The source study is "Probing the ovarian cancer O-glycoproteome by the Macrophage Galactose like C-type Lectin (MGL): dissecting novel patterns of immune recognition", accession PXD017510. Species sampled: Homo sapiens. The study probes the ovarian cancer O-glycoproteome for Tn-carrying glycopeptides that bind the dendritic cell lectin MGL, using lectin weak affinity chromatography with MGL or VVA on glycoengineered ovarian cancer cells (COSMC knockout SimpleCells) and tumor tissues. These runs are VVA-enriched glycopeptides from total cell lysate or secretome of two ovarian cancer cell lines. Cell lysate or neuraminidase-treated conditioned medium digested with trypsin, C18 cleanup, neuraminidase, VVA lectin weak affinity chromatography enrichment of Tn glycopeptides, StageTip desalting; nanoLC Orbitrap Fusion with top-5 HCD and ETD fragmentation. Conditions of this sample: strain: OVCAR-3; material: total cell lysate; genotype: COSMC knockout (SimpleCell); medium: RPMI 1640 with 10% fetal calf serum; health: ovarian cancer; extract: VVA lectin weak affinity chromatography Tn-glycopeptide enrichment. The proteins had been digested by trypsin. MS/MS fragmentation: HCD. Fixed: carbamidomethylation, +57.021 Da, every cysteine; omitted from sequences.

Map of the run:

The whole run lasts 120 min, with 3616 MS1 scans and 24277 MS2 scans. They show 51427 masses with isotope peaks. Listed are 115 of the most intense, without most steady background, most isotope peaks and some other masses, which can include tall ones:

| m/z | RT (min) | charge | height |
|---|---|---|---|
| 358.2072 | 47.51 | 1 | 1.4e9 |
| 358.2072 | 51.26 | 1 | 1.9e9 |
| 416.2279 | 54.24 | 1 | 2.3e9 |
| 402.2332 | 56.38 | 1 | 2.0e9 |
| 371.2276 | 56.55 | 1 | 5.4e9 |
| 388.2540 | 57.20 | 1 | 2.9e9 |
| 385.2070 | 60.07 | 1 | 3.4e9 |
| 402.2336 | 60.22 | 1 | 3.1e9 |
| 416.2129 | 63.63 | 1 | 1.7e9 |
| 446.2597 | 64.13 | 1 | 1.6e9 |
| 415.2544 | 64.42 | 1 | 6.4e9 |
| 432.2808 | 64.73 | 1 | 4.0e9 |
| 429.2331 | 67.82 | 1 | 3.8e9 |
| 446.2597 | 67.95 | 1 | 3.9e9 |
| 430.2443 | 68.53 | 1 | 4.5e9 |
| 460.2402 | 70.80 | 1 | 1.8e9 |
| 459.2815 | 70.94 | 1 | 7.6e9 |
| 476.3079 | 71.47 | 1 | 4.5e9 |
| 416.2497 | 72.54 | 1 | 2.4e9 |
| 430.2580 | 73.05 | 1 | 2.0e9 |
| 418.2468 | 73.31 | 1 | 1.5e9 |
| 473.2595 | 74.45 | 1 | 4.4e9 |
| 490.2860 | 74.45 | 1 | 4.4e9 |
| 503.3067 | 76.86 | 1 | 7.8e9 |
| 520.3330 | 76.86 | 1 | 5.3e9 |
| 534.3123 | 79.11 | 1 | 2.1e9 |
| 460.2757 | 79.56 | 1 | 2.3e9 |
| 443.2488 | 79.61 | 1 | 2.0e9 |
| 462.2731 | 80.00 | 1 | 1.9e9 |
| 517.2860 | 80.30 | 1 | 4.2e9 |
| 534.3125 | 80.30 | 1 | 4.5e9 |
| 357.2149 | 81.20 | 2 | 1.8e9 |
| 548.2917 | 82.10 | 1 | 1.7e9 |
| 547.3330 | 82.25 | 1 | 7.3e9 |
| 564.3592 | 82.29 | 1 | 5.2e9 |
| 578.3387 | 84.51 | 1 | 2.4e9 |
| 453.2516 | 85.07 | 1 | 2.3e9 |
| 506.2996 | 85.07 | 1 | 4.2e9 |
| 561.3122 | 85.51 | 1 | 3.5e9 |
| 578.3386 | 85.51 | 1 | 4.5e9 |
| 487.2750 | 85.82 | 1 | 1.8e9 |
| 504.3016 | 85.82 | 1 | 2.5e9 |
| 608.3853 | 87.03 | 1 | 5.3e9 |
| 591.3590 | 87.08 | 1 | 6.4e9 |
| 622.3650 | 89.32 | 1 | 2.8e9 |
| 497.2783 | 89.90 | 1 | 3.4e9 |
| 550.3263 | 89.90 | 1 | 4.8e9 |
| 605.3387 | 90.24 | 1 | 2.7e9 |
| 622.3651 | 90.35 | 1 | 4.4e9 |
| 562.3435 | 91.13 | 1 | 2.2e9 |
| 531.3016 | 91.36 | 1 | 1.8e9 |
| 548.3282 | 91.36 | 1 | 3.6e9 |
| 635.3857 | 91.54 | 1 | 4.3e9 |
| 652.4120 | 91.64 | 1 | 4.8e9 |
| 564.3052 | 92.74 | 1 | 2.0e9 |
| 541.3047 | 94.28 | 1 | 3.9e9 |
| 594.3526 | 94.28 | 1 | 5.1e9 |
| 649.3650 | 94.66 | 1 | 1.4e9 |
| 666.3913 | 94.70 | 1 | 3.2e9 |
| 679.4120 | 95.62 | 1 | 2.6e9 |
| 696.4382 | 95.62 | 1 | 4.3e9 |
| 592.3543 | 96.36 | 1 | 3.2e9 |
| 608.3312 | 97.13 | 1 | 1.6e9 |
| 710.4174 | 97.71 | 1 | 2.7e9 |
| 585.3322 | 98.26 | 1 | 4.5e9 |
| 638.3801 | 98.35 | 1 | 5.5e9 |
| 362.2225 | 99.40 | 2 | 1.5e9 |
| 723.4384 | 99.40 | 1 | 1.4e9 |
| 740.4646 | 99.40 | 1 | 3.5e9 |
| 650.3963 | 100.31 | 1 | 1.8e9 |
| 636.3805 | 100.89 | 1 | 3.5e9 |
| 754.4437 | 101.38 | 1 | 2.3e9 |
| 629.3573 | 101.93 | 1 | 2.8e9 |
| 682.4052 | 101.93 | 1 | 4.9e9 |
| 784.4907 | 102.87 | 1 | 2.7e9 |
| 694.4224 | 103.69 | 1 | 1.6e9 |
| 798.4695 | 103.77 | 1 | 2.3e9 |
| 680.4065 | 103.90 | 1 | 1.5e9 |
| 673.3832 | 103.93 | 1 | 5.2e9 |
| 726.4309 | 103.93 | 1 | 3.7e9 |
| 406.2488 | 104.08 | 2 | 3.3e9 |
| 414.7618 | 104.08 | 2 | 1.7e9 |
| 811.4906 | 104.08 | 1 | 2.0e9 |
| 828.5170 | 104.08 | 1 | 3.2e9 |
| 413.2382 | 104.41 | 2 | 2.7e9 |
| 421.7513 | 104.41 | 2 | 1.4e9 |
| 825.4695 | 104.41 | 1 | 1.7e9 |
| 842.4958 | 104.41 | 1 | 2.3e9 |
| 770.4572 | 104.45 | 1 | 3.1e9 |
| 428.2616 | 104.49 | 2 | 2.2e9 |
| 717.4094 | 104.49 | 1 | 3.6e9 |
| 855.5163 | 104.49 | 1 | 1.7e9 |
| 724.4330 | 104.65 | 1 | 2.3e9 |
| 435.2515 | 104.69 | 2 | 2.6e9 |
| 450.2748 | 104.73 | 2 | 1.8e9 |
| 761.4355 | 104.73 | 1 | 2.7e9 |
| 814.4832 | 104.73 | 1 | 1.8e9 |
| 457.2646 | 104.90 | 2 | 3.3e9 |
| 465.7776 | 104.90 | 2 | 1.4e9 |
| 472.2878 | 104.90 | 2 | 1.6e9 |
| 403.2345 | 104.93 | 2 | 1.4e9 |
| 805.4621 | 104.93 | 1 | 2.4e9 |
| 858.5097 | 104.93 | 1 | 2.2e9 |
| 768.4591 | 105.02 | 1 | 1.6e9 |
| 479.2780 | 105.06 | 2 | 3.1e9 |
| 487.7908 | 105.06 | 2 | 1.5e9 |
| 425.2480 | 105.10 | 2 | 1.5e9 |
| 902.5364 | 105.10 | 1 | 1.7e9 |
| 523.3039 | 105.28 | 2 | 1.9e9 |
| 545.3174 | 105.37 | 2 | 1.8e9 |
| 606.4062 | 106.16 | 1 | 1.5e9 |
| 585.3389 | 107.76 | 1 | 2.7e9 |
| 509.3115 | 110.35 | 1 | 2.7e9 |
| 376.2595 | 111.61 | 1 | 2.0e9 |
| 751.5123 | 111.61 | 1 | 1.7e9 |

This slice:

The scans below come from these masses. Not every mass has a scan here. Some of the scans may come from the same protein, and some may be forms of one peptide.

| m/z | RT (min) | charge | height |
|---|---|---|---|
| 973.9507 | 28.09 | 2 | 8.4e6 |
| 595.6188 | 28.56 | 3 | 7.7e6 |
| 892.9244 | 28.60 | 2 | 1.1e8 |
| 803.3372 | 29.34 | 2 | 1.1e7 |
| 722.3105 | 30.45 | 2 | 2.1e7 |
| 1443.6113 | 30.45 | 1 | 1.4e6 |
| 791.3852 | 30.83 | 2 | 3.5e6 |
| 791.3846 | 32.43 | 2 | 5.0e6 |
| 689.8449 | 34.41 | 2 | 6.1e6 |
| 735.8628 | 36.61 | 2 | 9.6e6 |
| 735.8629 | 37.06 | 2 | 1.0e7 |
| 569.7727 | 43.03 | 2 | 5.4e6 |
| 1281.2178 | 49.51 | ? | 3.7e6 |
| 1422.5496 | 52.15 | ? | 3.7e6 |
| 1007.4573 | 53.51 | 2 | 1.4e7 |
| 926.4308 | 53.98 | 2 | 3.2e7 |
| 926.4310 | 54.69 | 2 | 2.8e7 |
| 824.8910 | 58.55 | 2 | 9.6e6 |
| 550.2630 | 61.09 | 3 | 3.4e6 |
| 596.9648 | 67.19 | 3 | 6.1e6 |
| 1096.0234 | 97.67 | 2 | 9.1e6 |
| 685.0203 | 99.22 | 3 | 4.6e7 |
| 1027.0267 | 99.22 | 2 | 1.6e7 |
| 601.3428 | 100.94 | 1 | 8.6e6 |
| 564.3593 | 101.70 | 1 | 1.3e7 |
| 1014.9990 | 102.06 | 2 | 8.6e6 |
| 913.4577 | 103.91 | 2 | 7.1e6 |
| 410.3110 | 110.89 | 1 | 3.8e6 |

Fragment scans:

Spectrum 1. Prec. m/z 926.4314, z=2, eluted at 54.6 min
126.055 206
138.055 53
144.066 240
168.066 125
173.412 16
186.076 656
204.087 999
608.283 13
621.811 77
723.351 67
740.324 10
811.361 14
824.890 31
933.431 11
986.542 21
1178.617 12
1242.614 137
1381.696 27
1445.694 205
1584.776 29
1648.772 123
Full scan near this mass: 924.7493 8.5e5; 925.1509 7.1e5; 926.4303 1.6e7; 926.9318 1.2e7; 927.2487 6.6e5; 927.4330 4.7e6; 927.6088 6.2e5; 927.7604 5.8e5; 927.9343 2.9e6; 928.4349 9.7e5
Proposed sequence: unknown

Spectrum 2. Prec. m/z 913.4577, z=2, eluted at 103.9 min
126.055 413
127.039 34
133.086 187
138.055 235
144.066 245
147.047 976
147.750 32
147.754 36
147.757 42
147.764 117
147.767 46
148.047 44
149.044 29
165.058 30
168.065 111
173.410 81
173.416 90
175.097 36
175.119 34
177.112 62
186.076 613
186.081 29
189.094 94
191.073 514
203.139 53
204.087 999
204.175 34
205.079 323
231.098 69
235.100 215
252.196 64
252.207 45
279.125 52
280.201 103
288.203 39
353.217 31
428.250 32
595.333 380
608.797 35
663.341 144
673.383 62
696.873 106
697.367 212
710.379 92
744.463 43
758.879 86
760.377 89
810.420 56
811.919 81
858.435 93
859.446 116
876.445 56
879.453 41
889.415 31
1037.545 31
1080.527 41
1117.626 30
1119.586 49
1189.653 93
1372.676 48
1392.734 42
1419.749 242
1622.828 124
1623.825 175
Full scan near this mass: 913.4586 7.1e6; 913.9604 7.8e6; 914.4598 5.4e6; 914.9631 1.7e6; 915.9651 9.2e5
Proposed sequence: no peptide assigned

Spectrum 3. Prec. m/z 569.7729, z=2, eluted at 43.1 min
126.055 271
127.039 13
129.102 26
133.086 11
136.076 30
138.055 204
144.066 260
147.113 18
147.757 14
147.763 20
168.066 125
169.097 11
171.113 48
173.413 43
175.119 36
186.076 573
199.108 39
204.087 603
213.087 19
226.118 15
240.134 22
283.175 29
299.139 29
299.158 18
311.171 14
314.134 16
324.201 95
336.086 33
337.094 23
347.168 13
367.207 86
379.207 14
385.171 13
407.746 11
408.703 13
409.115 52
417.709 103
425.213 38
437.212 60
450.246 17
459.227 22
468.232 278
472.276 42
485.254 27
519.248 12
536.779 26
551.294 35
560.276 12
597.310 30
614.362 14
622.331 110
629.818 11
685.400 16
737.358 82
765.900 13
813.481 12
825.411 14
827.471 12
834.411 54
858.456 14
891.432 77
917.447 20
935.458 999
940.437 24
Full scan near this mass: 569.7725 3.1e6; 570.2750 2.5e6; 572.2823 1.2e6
Proposed sequence: TPDATFQR plus O-linked sugar of composition HexNAc1 (+203.079 Da), site not determined, good
From: Mucin-16 (MUC16, Q8WXI7)
Assignments: 138.055 -> HexNAc fragment oxonium, 144.066 -> HexNAc fragment oxonium, 168.066 -> HexNAc-2H2O oxonium, 171.113 -> a2+, 175.119 -> y1+, 186.076 -> HexNAc-H2O oxonium, 199.108 -> b2+, 204.087 -> HexNAc oxonium, 213.087 -> internal-PD, 314.134 -> b3+, 385.171 -> b4+, 408.703 -> y7-H2O++, 417.709 -> y7++, 450.246 -> y3+, 468.232 -> Y0++, 551.294 -> y4+, 622.331 -> y5+, 737.358 -> y6+, 834.411 -> y7+, 935.458 -> Y0+

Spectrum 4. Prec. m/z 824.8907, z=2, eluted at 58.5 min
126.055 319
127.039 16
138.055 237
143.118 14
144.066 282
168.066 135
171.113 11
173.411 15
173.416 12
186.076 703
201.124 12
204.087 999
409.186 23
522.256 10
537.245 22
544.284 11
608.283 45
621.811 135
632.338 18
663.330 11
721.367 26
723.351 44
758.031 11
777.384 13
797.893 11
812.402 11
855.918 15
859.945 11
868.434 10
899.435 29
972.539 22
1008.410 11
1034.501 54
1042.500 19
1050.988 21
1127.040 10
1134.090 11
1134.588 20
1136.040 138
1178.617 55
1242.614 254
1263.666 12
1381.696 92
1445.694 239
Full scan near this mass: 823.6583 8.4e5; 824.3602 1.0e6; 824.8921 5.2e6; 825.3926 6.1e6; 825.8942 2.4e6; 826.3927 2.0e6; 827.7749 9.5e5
Proposed sequence: ISSSFLAQSM[Oxidation]R plus O-linked sugar of composition HexNAc2 (+406.159 Da), site not determined, good
From: Mucin-16 (MUC16, Q8WXI7)
Assignments: 138.055 -> HexNAc fragment oxonium, 144.066 -> HexNAc fragment oxonium, 168.066 -> HexNAc-2H2O oxonium, 186.076 -> HexNAc-H2O oxonium, 201.124 -> b2+, 204.087 -> HexNAc oxonium, 409.186 -> y3+, 522.256 -> b5+, 537.245 -> y4+, 544.284 -> y5-CH4SO+, 608.283 -> y5+, 621.811 -> Y0++, 721.367 -> y6+, 723.351 -> Y1++, 868.434 -> y7+, 1042.500 -> y9+, 1242.614 -> Y0+, 1445.694 -> Y1+

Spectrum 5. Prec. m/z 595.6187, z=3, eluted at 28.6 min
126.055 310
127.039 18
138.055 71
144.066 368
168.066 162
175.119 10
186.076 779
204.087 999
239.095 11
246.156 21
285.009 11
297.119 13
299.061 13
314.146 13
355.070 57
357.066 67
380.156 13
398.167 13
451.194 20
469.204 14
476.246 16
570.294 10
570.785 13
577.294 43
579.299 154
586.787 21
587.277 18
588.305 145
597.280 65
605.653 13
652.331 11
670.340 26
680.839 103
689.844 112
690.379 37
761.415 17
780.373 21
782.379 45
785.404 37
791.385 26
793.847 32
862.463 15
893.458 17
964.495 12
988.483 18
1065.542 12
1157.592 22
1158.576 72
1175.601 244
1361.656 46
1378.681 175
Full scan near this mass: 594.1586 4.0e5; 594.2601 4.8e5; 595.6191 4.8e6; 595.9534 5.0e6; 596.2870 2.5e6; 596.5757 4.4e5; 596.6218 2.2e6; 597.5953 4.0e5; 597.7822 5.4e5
Proposed sequence: QGQTALTTEAR + O-linked sugar of composition HexNAc3 (+609.238 Da) (site open), good
From: Mucin-16 (MUC16, Q8WXI7)
Assignments: 138.055 -> HexNAc fragment oxonium, 144.066 -> HexNAc fragment oxonium, 168.066 -> HexNAc-2H2O oxonium, 175.119 -> y1+, 186.076 -> HexNAc-H2O oxonium, 204.087 -> HexNAc oxonium, 246.156 -> y2+, 297.119 -> b3-NH3+, 314.146 -> b3+, 398.167 -> b4-NH3+, 469.204 -> b5-NH3+, 476.246 -> y4+, 577.294 -> y5+, 588.305 -> Y0++, 689.844 -> Y1++, 690.379 -> y6+, 761.415 -> y7+, 862.463 -> y8+, 1175.601 -> Y0+, 1378.681 -> Y1+

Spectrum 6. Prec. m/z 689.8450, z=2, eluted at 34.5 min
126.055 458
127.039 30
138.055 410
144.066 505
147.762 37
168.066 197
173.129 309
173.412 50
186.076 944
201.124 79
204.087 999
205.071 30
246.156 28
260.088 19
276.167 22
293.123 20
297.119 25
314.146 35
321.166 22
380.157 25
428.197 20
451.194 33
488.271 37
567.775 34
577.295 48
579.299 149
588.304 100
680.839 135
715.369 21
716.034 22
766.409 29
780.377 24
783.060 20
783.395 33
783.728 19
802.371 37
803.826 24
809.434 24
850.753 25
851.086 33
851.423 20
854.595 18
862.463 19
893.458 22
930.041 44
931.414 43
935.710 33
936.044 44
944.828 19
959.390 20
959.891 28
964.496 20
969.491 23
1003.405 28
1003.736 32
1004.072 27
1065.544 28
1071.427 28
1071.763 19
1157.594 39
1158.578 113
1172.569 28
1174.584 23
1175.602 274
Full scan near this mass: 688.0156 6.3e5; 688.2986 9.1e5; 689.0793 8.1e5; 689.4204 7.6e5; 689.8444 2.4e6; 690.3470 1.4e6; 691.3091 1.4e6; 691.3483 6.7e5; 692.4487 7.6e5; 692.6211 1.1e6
Proposed sequence: unidentified

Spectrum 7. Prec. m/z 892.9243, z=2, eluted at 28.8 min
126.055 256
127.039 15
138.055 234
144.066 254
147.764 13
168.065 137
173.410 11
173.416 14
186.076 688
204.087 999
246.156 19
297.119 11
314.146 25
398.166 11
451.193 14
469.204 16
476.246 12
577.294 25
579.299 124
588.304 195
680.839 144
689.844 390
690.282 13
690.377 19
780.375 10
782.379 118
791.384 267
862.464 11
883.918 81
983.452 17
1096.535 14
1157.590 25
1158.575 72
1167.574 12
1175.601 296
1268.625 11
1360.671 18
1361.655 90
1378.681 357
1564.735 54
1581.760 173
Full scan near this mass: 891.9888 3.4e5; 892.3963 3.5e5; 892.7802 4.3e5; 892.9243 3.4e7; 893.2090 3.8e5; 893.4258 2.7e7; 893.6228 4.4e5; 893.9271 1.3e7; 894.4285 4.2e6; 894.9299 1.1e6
Proposed sequence: QGQTALTTEAR, carrying O-linked sugar of composition HexNAc3 (+609.238 Da) at an undetermined site, good
From: Mucin-16 (MUC16, Q8WXI7)
Assignments: 138.055 -> HexNAc fragment oxonium, 144.066 -> HexNAc fragment oxonium, 168.065 -> HexNAc-2H2O oxonium, 186.076 -> HexNAc-H2O oxonium, 204.087 -> HexNAc oxonium, 246.156 -> y2+, 297.119 -> b3-NH3+, 314.146 -> b3+, 398.166 -> b4-NH3+, 469.204 -> b5-NH3+, 476.246 -> y4+, 577.294 -> y5+, 588.304 -> Y0++, 689.844 -> Y1++, 690.377 -> y6+, 862.464 -> y8+, 1175.601 -> Y0+, 1378.681 -> Y1+

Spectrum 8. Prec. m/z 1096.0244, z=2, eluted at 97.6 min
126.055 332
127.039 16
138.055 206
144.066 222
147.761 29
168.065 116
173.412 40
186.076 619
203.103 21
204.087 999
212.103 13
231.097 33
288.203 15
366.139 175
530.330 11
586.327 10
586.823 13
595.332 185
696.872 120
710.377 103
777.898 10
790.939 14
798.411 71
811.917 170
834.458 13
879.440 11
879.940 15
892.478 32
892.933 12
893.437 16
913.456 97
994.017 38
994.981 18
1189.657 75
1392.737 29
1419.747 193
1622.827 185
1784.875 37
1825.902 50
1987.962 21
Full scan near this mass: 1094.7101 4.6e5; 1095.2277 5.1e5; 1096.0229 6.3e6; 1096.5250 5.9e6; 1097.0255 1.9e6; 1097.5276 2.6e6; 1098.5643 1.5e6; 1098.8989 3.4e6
Proposed sequence: unknown

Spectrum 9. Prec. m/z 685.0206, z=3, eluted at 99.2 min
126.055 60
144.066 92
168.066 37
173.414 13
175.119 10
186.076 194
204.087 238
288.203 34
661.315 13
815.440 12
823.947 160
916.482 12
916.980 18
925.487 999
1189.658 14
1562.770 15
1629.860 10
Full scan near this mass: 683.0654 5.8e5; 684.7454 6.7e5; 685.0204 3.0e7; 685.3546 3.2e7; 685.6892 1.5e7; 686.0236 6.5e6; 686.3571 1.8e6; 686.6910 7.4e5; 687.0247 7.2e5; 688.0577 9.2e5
Proposed sequence: ART[HexNAc]EPNSFLT[HexNAc]IELR, speculative; ART[HexNAc]EPNS[HexNAc]FLTIELR, speculative; ART[HexNAc]EPN[HexNAc]SFLTIELR, speculative
The doubt is over which residue is modified.
From: Mucin-16 (MUC16, Q8WXI7), if the peptide is right
Assignments for the first candidate: 175.119 -> y1+, 288.203 -> y2+, 661.315 -> b4+

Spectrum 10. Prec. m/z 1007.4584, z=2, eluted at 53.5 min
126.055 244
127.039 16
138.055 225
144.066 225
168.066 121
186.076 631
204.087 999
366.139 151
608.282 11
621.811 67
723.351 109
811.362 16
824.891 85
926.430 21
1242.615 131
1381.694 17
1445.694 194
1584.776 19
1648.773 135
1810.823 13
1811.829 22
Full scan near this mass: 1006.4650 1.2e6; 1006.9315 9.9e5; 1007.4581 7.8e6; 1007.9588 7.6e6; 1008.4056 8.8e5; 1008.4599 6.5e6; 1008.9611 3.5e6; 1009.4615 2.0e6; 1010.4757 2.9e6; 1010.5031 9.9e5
Proposed sequence: none found

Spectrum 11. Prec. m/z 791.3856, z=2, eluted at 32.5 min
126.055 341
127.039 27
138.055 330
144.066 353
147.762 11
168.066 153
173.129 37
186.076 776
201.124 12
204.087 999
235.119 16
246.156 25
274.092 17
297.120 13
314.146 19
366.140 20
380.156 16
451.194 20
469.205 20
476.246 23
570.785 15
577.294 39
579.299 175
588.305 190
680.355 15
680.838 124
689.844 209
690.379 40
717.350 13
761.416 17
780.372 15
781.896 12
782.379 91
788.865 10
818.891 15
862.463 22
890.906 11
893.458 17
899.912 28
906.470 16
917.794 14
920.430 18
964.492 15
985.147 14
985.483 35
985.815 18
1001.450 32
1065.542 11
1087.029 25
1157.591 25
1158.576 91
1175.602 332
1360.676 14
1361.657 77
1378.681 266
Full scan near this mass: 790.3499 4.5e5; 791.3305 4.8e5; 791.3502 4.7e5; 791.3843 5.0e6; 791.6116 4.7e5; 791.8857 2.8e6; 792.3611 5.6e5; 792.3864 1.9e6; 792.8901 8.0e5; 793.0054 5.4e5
Proposed sequence: QGQT[HexNAc]ALT[HexNAc]TEAR, tentative
From: Mucin-16 (MUC16, Q8WXI7), if the peptide is right
Assignments: 246.156 -> y2+, 297.120 -> b3-NH3+, 314.146 -> b3+, 476.246 -> y4+, 689.844 -> y9-H2O++, 780.372 -> y5+, 782.379 -> p-H2O++, 893.458 -> y6+, 964.492 -> y7+, 1378.681 -> y9-H2O+

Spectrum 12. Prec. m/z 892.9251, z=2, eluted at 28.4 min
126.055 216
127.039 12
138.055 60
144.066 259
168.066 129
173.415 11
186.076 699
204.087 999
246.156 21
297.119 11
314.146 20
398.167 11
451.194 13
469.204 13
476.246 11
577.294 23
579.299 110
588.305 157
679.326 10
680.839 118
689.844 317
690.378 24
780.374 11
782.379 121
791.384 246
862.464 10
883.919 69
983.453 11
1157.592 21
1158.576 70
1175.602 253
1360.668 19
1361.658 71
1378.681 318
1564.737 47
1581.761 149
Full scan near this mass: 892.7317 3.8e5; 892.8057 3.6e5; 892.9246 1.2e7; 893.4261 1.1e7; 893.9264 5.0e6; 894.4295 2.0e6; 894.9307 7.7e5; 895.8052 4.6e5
Proposed sequence: QGQTALTTEAR with O-linked sugar of composition HexNAc3 (+609.238 Da) (unlocalised), good
From: Mucin-16 (MUC16, Q8WXI7)
Assignments: 138.055 -> HexNAc fragment oxonium, 144.066 -> HexNAc fragment oxonium, 168.066 -> HexNAc-2H2O oxonium, 186.076 -> HexNAc-H2O oxonium, 204.087 -> HexNAc oxonium, 246.156 -> y2+, 297.119 -> b3-NH3+, 314.146 -> b3+, 398.167 -> b4-NH3+, 469.204 -> b5-NH3+, 476.246 -> y4+, 577.294 -> y5+, 588.305 -> Y0++, 689.844 -> Y1++, 690.378 -> y6+, 862.464 -> y8+, 1175.602 -> Y0+, 1378.681 -> Y1+

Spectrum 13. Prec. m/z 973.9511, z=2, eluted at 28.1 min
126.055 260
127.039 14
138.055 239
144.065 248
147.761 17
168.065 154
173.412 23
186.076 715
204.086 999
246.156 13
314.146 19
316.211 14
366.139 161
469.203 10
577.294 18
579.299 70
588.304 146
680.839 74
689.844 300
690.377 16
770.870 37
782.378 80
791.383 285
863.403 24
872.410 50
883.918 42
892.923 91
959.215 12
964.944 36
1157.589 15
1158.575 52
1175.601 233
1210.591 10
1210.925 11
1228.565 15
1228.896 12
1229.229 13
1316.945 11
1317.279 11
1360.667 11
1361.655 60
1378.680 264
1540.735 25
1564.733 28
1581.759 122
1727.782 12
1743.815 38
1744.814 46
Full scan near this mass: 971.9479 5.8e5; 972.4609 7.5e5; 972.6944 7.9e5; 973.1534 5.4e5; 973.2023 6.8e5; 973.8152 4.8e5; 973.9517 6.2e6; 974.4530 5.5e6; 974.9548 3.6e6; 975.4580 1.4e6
Proposed sequence: QGQTALTTEAR and O-linked sugar of composition HexNAc3Hex1 (+771.291 Da), position not fixed by the fragments, good
From: Mucin-16 (MUC16, Q8WXI7)
Assignments: 138.055 -> HexNAc fragment oxonium, 144.065 -> HexNAc fragment oxonium, 168.065 -> HexNAc-2H2O oxonium, 186.076 -> HexNAc-H2O oxonium, 204.086 -> HexNAc oxonium, 246.156 -> y2+, 314.146 -> b3+, 366.139 -> HexHexNAc oxonium, 469.203 -> b5-NH3+, 577.294 -> y5+, 588.304 -> Y0++, 689.844 -> Y1++, 690.377 -> y6+, 1175.601 -> Y0+, 1378.680 -> Y1+

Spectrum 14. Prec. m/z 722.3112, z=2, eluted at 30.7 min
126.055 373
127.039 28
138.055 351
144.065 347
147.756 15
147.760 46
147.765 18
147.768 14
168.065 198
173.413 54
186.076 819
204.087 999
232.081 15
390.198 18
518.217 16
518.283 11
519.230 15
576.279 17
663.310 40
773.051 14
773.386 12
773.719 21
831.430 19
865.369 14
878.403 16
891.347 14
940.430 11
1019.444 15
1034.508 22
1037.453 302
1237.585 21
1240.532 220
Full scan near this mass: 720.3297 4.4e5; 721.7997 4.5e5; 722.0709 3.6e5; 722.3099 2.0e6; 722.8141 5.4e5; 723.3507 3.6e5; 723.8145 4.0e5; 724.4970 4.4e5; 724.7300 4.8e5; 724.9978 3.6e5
Proposed sequence: ATSDSWNEK with O-linked sugar of composition HexNAc2 (+406.159 Da); the site is not settled, good
From: Mucin-16 (MUC16, Q8WXI7)
Assignments: 138.055 -> HexNAc fragment oxonium, 144.065 -> HexNAc fragment oxonium, 168.065 -> HexNAc-2H2O oxonium, 186.076 -> HexNAc-H2O oxonium, 204.087 -> HexNAc oxonium, 390.198 -> y3+, 519.230 -> Y0++, 576.279 -> y4+, 663.310 -> y5+, 865.369 -> y7+, 891.347 -> b8+, 1037.453 -> Y0+, 1240.532 -> Y1+

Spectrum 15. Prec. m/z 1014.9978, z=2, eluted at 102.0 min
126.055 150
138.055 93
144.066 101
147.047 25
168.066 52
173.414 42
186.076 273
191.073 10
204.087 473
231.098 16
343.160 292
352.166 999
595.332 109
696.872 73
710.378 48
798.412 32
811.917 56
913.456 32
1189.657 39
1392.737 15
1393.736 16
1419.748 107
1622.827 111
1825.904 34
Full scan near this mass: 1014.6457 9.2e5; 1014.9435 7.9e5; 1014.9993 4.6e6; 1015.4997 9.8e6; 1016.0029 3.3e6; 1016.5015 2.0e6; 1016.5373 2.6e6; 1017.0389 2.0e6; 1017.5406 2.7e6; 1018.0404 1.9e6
Proposed sequence: unassigned

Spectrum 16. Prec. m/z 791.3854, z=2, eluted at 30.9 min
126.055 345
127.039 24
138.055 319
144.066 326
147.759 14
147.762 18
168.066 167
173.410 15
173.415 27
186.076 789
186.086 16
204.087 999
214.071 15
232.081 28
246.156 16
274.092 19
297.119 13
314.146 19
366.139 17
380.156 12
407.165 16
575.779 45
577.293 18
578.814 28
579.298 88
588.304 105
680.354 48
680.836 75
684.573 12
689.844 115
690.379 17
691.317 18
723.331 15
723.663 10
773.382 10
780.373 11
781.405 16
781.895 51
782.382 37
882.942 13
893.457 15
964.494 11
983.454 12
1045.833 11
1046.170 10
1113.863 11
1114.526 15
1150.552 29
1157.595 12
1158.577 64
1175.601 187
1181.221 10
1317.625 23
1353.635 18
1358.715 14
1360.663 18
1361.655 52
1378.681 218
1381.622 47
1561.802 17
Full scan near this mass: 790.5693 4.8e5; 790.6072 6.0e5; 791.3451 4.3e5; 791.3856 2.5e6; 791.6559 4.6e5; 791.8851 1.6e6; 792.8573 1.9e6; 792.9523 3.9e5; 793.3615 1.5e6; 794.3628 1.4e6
Proposed sequence: no peptide assigned

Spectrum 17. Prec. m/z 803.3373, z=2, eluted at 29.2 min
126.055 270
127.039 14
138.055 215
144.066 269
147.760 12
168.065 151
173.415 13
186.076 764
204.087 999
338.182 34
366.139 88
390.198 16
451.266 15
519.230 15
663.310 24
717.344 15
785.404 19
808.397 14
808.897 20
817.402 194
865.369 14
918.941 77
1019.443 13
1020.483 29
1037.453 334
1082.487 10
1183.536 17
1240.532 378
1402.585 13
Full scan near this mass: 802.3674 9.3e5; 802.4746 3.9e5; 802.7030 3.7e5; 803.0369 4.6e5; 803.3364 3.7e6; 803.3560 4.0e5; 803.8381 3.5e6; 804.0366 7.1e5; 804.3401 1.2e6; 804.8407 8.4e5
Proposed sequence: no peptide assigned

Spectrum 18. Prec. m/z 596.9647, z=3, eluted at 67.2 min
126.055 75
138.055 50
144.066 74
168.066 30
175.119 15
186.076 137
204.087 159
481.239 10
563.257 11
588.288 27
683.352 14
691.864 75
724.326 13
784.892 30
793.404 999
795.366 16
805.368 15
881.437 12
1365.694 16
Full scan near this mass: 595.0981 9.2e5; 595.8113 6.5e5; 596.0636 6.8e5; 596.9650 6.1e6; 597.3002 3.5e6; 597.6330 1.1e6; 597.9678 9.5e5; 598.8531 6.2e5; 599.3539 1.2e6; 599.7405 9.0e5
Proposed sequence: RISSS[HexNAc]FLAQS[HexNAc]MR, speculative; RISS[HexNAc]SFLAQS[HexNAc]MR, speculative; RIS[HexNAc]SSFLAQS[HexNAc]MR, speculative
The doubt is over which residue is modified.
From: Mucin-16 (MUC16, Q8WXI7), if the peptide is right
Assignments for the first candidate: 175.119 -> y1+, 724.326 -> y4+, 795.366 -> y5+, 881.437 -> b6+

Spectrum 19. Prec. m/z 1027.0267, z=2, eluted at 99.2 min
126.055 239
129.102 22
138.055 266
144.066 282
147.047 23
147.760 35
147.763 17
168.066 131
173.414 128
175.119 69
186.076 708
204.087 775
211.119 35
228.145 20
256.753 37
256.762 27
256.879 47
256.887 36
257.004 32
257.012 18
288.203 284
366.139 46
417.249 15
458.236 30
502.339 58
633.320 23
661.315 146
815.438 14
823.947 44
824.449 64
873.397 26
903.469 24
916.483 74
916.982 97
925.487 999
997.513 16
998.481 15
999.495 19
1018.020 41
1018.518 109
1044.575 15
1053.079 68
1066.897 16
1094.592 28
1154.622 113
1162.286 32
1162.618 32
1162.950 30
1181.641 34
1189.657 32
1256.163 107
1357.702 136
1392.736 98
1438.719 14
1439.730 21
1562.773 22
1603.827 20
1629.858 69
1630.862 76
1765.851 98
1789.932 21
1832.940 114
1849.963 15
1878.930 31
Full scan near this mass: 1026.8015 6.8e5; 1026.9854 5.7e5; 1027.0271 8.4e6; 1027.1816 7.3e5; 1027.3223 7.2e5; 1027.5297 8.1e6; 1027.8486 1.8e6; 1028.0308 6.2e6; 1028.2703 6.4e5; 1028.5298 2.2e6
Proposed sequence: ART[HexNAc]EPNSFLT[HexNAc]IELR, fair; ART[HexNAc]EPNS[HexNAc]FLTIELR, speculative
The doubt is over which residue is modified.
From: Mucin-16 (MUC16, Q8WXI7)
Assignments for the first candidate: 175.119 -> y1+, 211.119 -> b2-NH3+, 228.145 -> b2+, 288.203 -> y2+, 417.249 -> y3+, 633.320 -> a4+, 661.315 -> b4+, 1018.020 -> p-H2O++, 1018.518 -> p-NH3++, 1181.641 -> y8+, 1392.736 -> y10+, 1765.851 -> b12+, 1878.930 -> b13+

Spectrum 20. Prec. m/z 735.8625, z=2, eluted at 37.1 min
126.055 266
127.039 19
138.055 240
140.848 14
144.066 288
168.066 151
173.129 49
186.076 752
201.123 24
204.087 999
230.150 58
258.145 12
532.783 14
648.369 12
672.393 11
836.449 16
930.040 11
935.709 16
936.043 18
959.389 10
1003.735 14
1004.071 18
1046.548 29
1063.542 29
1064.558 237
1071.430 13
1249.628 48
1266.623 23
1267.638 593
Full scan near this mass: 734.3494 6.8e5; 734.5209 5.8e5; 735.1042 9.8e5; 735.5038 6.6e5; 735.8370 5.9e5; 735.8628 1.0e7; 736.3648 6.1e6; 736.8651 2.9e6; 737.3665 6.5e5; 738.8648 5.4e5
Proposed sequence: unidentified

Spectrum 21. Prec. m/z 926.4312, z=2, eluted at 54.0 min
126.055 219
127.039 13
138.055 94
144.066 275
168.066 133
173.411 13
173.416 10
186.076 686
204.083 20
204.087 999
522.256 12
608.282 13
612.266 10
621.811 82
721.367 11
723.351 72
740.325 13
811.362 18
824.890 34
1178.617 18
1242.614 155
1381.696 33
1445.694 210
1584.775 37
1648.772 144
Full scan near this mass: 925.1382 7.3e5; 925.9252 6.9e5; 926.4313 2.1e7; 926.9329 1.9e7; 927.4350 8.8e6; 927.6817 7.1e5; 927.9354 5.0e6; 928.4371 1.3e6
Proposed sequence: no peptide assigned

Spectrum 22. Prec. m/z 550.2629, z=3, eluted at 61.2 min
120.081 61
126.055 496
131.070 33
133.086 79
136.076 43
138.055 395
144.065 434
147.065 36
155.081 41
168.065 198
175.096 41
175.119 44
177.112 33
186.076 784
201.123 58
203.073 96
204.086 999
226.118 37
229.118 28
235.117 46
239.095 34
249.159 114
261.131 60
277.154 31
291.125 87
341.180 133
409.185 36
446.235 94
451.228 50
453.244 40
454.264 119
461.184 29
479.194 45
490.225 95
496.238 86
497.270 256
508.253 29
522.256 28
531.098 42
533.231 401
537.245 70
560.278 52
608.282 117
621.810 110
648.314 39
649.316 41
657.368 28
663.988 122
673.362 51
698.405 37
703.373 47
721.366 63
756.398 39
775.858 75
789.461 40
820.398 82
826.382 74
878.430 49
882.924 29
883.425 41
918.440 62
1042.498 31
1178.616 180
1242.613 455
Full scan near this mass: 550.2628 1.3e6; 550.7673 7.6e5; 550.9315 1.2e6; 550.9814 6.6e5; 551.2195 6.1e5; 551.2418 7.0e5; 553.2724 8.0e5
Proposed sequence: ISSSFLAQSM[Oxidation]R with O-linked sugar of composition HexNAc2 (+406.159 Da); the site is not settled, good
From: Mucin-16 (MUC16, Q8WXI7)
Assignments: 120.081 -> F immonium, 138.055 -> HexNAc fragment oxonium, 144.065 -> HexNAc fragment oxonium, 168.065 -> HexNAc-2H2O oxonium, 175.119 -> y1+, 186.076 -> HexNAc-H2O oxonium, 201.123 -> b2+, 204.086 -> HexNAc oxonium, 409.185 -> y3+, 522.256 -> b5+, 537.245 -> y4+, 608.282 -> y5+, 621.810 -> Y0++, 657.368 -> y6-CH4SO+, 721.366 -> y6+, 1042.498 -> y9+, 1242.613 -> Y0+

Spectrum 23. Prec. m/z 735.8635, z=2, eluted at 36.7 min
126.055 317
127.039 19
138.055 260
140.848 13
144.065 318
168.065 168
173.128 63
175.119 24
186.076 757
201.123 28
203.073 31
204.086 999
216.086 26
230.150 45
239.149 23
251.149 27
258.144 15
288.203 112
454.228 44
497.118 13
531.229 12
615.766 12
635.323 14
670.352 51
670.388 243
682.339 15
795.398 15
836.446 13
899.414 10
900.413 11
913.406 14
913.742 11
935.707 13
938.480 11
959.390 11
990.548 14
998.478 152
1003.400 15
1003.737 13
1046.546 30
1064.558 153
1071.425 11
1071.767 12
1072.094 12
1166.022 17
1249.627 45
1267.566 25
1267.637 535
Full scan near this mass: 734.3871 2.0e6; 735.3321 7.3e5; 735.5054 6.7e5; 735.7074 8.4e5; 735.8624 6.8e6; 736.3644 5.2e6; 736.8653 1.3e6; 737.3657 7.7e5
Proposed sequence: no reliable match

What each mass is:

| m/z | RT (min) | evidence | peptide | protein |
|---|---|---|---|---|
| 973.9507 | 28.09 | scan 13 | QGQTALTTEAR + O-linked sugar of composition HexNAc3Hex1 (+771.291 Da) (site open) | MUC16 |
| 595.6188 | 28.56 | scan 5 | QGQTALTTEAR and O-linked sugar of composition HexNAc3 (+609.238 Da), position not fixed by the fragments | MUC16 |
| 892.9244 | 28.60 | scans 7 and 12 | QGQTALTTEAR plus O-linked sugar of composition HexNAc3 (+609.238 Da), site not determined | MUC16 |
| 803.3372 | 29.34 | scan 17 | unknown | - |
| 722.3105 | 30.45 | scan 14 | ATSDSWNEK, carrying O-linked sugar of composition HexNAc2 (+406.159 Da) at an undetermined site | MUC16 |
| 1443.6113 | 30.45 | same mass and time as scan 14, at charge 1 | ATSDSWNEK, carrying O-linked sugar of composition HexNAc2 (+406.159 Da) at an undetermined site | MUC16 |
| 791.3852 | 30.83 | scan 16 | unknown | - |
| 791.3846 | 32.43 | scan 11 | QGQT[HexNAc]ALT[HexNAc]TEAR (only a guess) | MUC16, if the peptide is right |
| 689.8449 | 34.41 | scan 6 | unknown | - |
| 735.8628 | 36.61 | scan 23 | unknown | - |
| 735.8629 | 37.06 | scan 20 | unknown | - |
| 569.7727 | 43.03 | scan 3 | TPDATFQR with O-linked sugar of composition HexNAc1 (+203.079 Da) (unlocalised) | MUC16 |
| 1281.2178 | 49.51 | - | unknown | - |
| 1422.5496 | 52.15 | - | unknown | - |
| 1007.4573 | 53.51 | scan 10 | unknown | - |
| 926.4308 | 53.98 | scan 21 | unknown | - |
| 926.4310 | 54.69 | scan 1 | unknown | - |
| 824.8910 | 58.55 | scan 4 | ISSSFLAQSM[Oxidation]R with O-linked sugar of composition HexNAc2 (+406.159 Da) (unlocalised) | MUC16 |
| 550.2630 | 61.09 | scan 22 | ISSSFLAQSM[Oxidation]R and O-linked sugar of composition HexNAc2 (+406.159 Da), position not fixed by the fragments | MUC16 |
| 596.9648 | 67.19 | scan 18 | RISSS[HexNAc]FLAQS[HexNAc]MR (only a guess) | MUC16, if the peptide is right |
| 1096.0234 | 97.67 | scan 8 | unknown | - |
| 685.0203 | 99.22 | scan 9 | ART[HexNAc]EPNSFLT[HexNAc]IELR (only a guess) | MUC16, if the peptide is right |
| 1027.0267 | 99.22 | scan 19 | ART[HexNAc]EPNSFLT[HexNAc]IELR (site uncertain) | MUC16 |
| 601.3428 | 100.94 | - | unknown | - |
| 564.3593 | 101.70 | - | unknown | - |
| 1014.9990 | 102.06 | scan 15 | unknown | - |
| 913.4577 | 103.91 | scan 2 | unknown | - |
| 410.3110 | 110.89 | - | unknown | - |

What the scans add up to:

- Scans 3, 4, 5, 7, 12, 13, 14, 19 and 22: 5 peptides of Mucin-16 (MUC16, Q8WXI7). These scans cover residues 3845-3872, 4005-4018 and 4057-4067 of its 14507 residues. Scans 9, 11 and 18 may belong here too.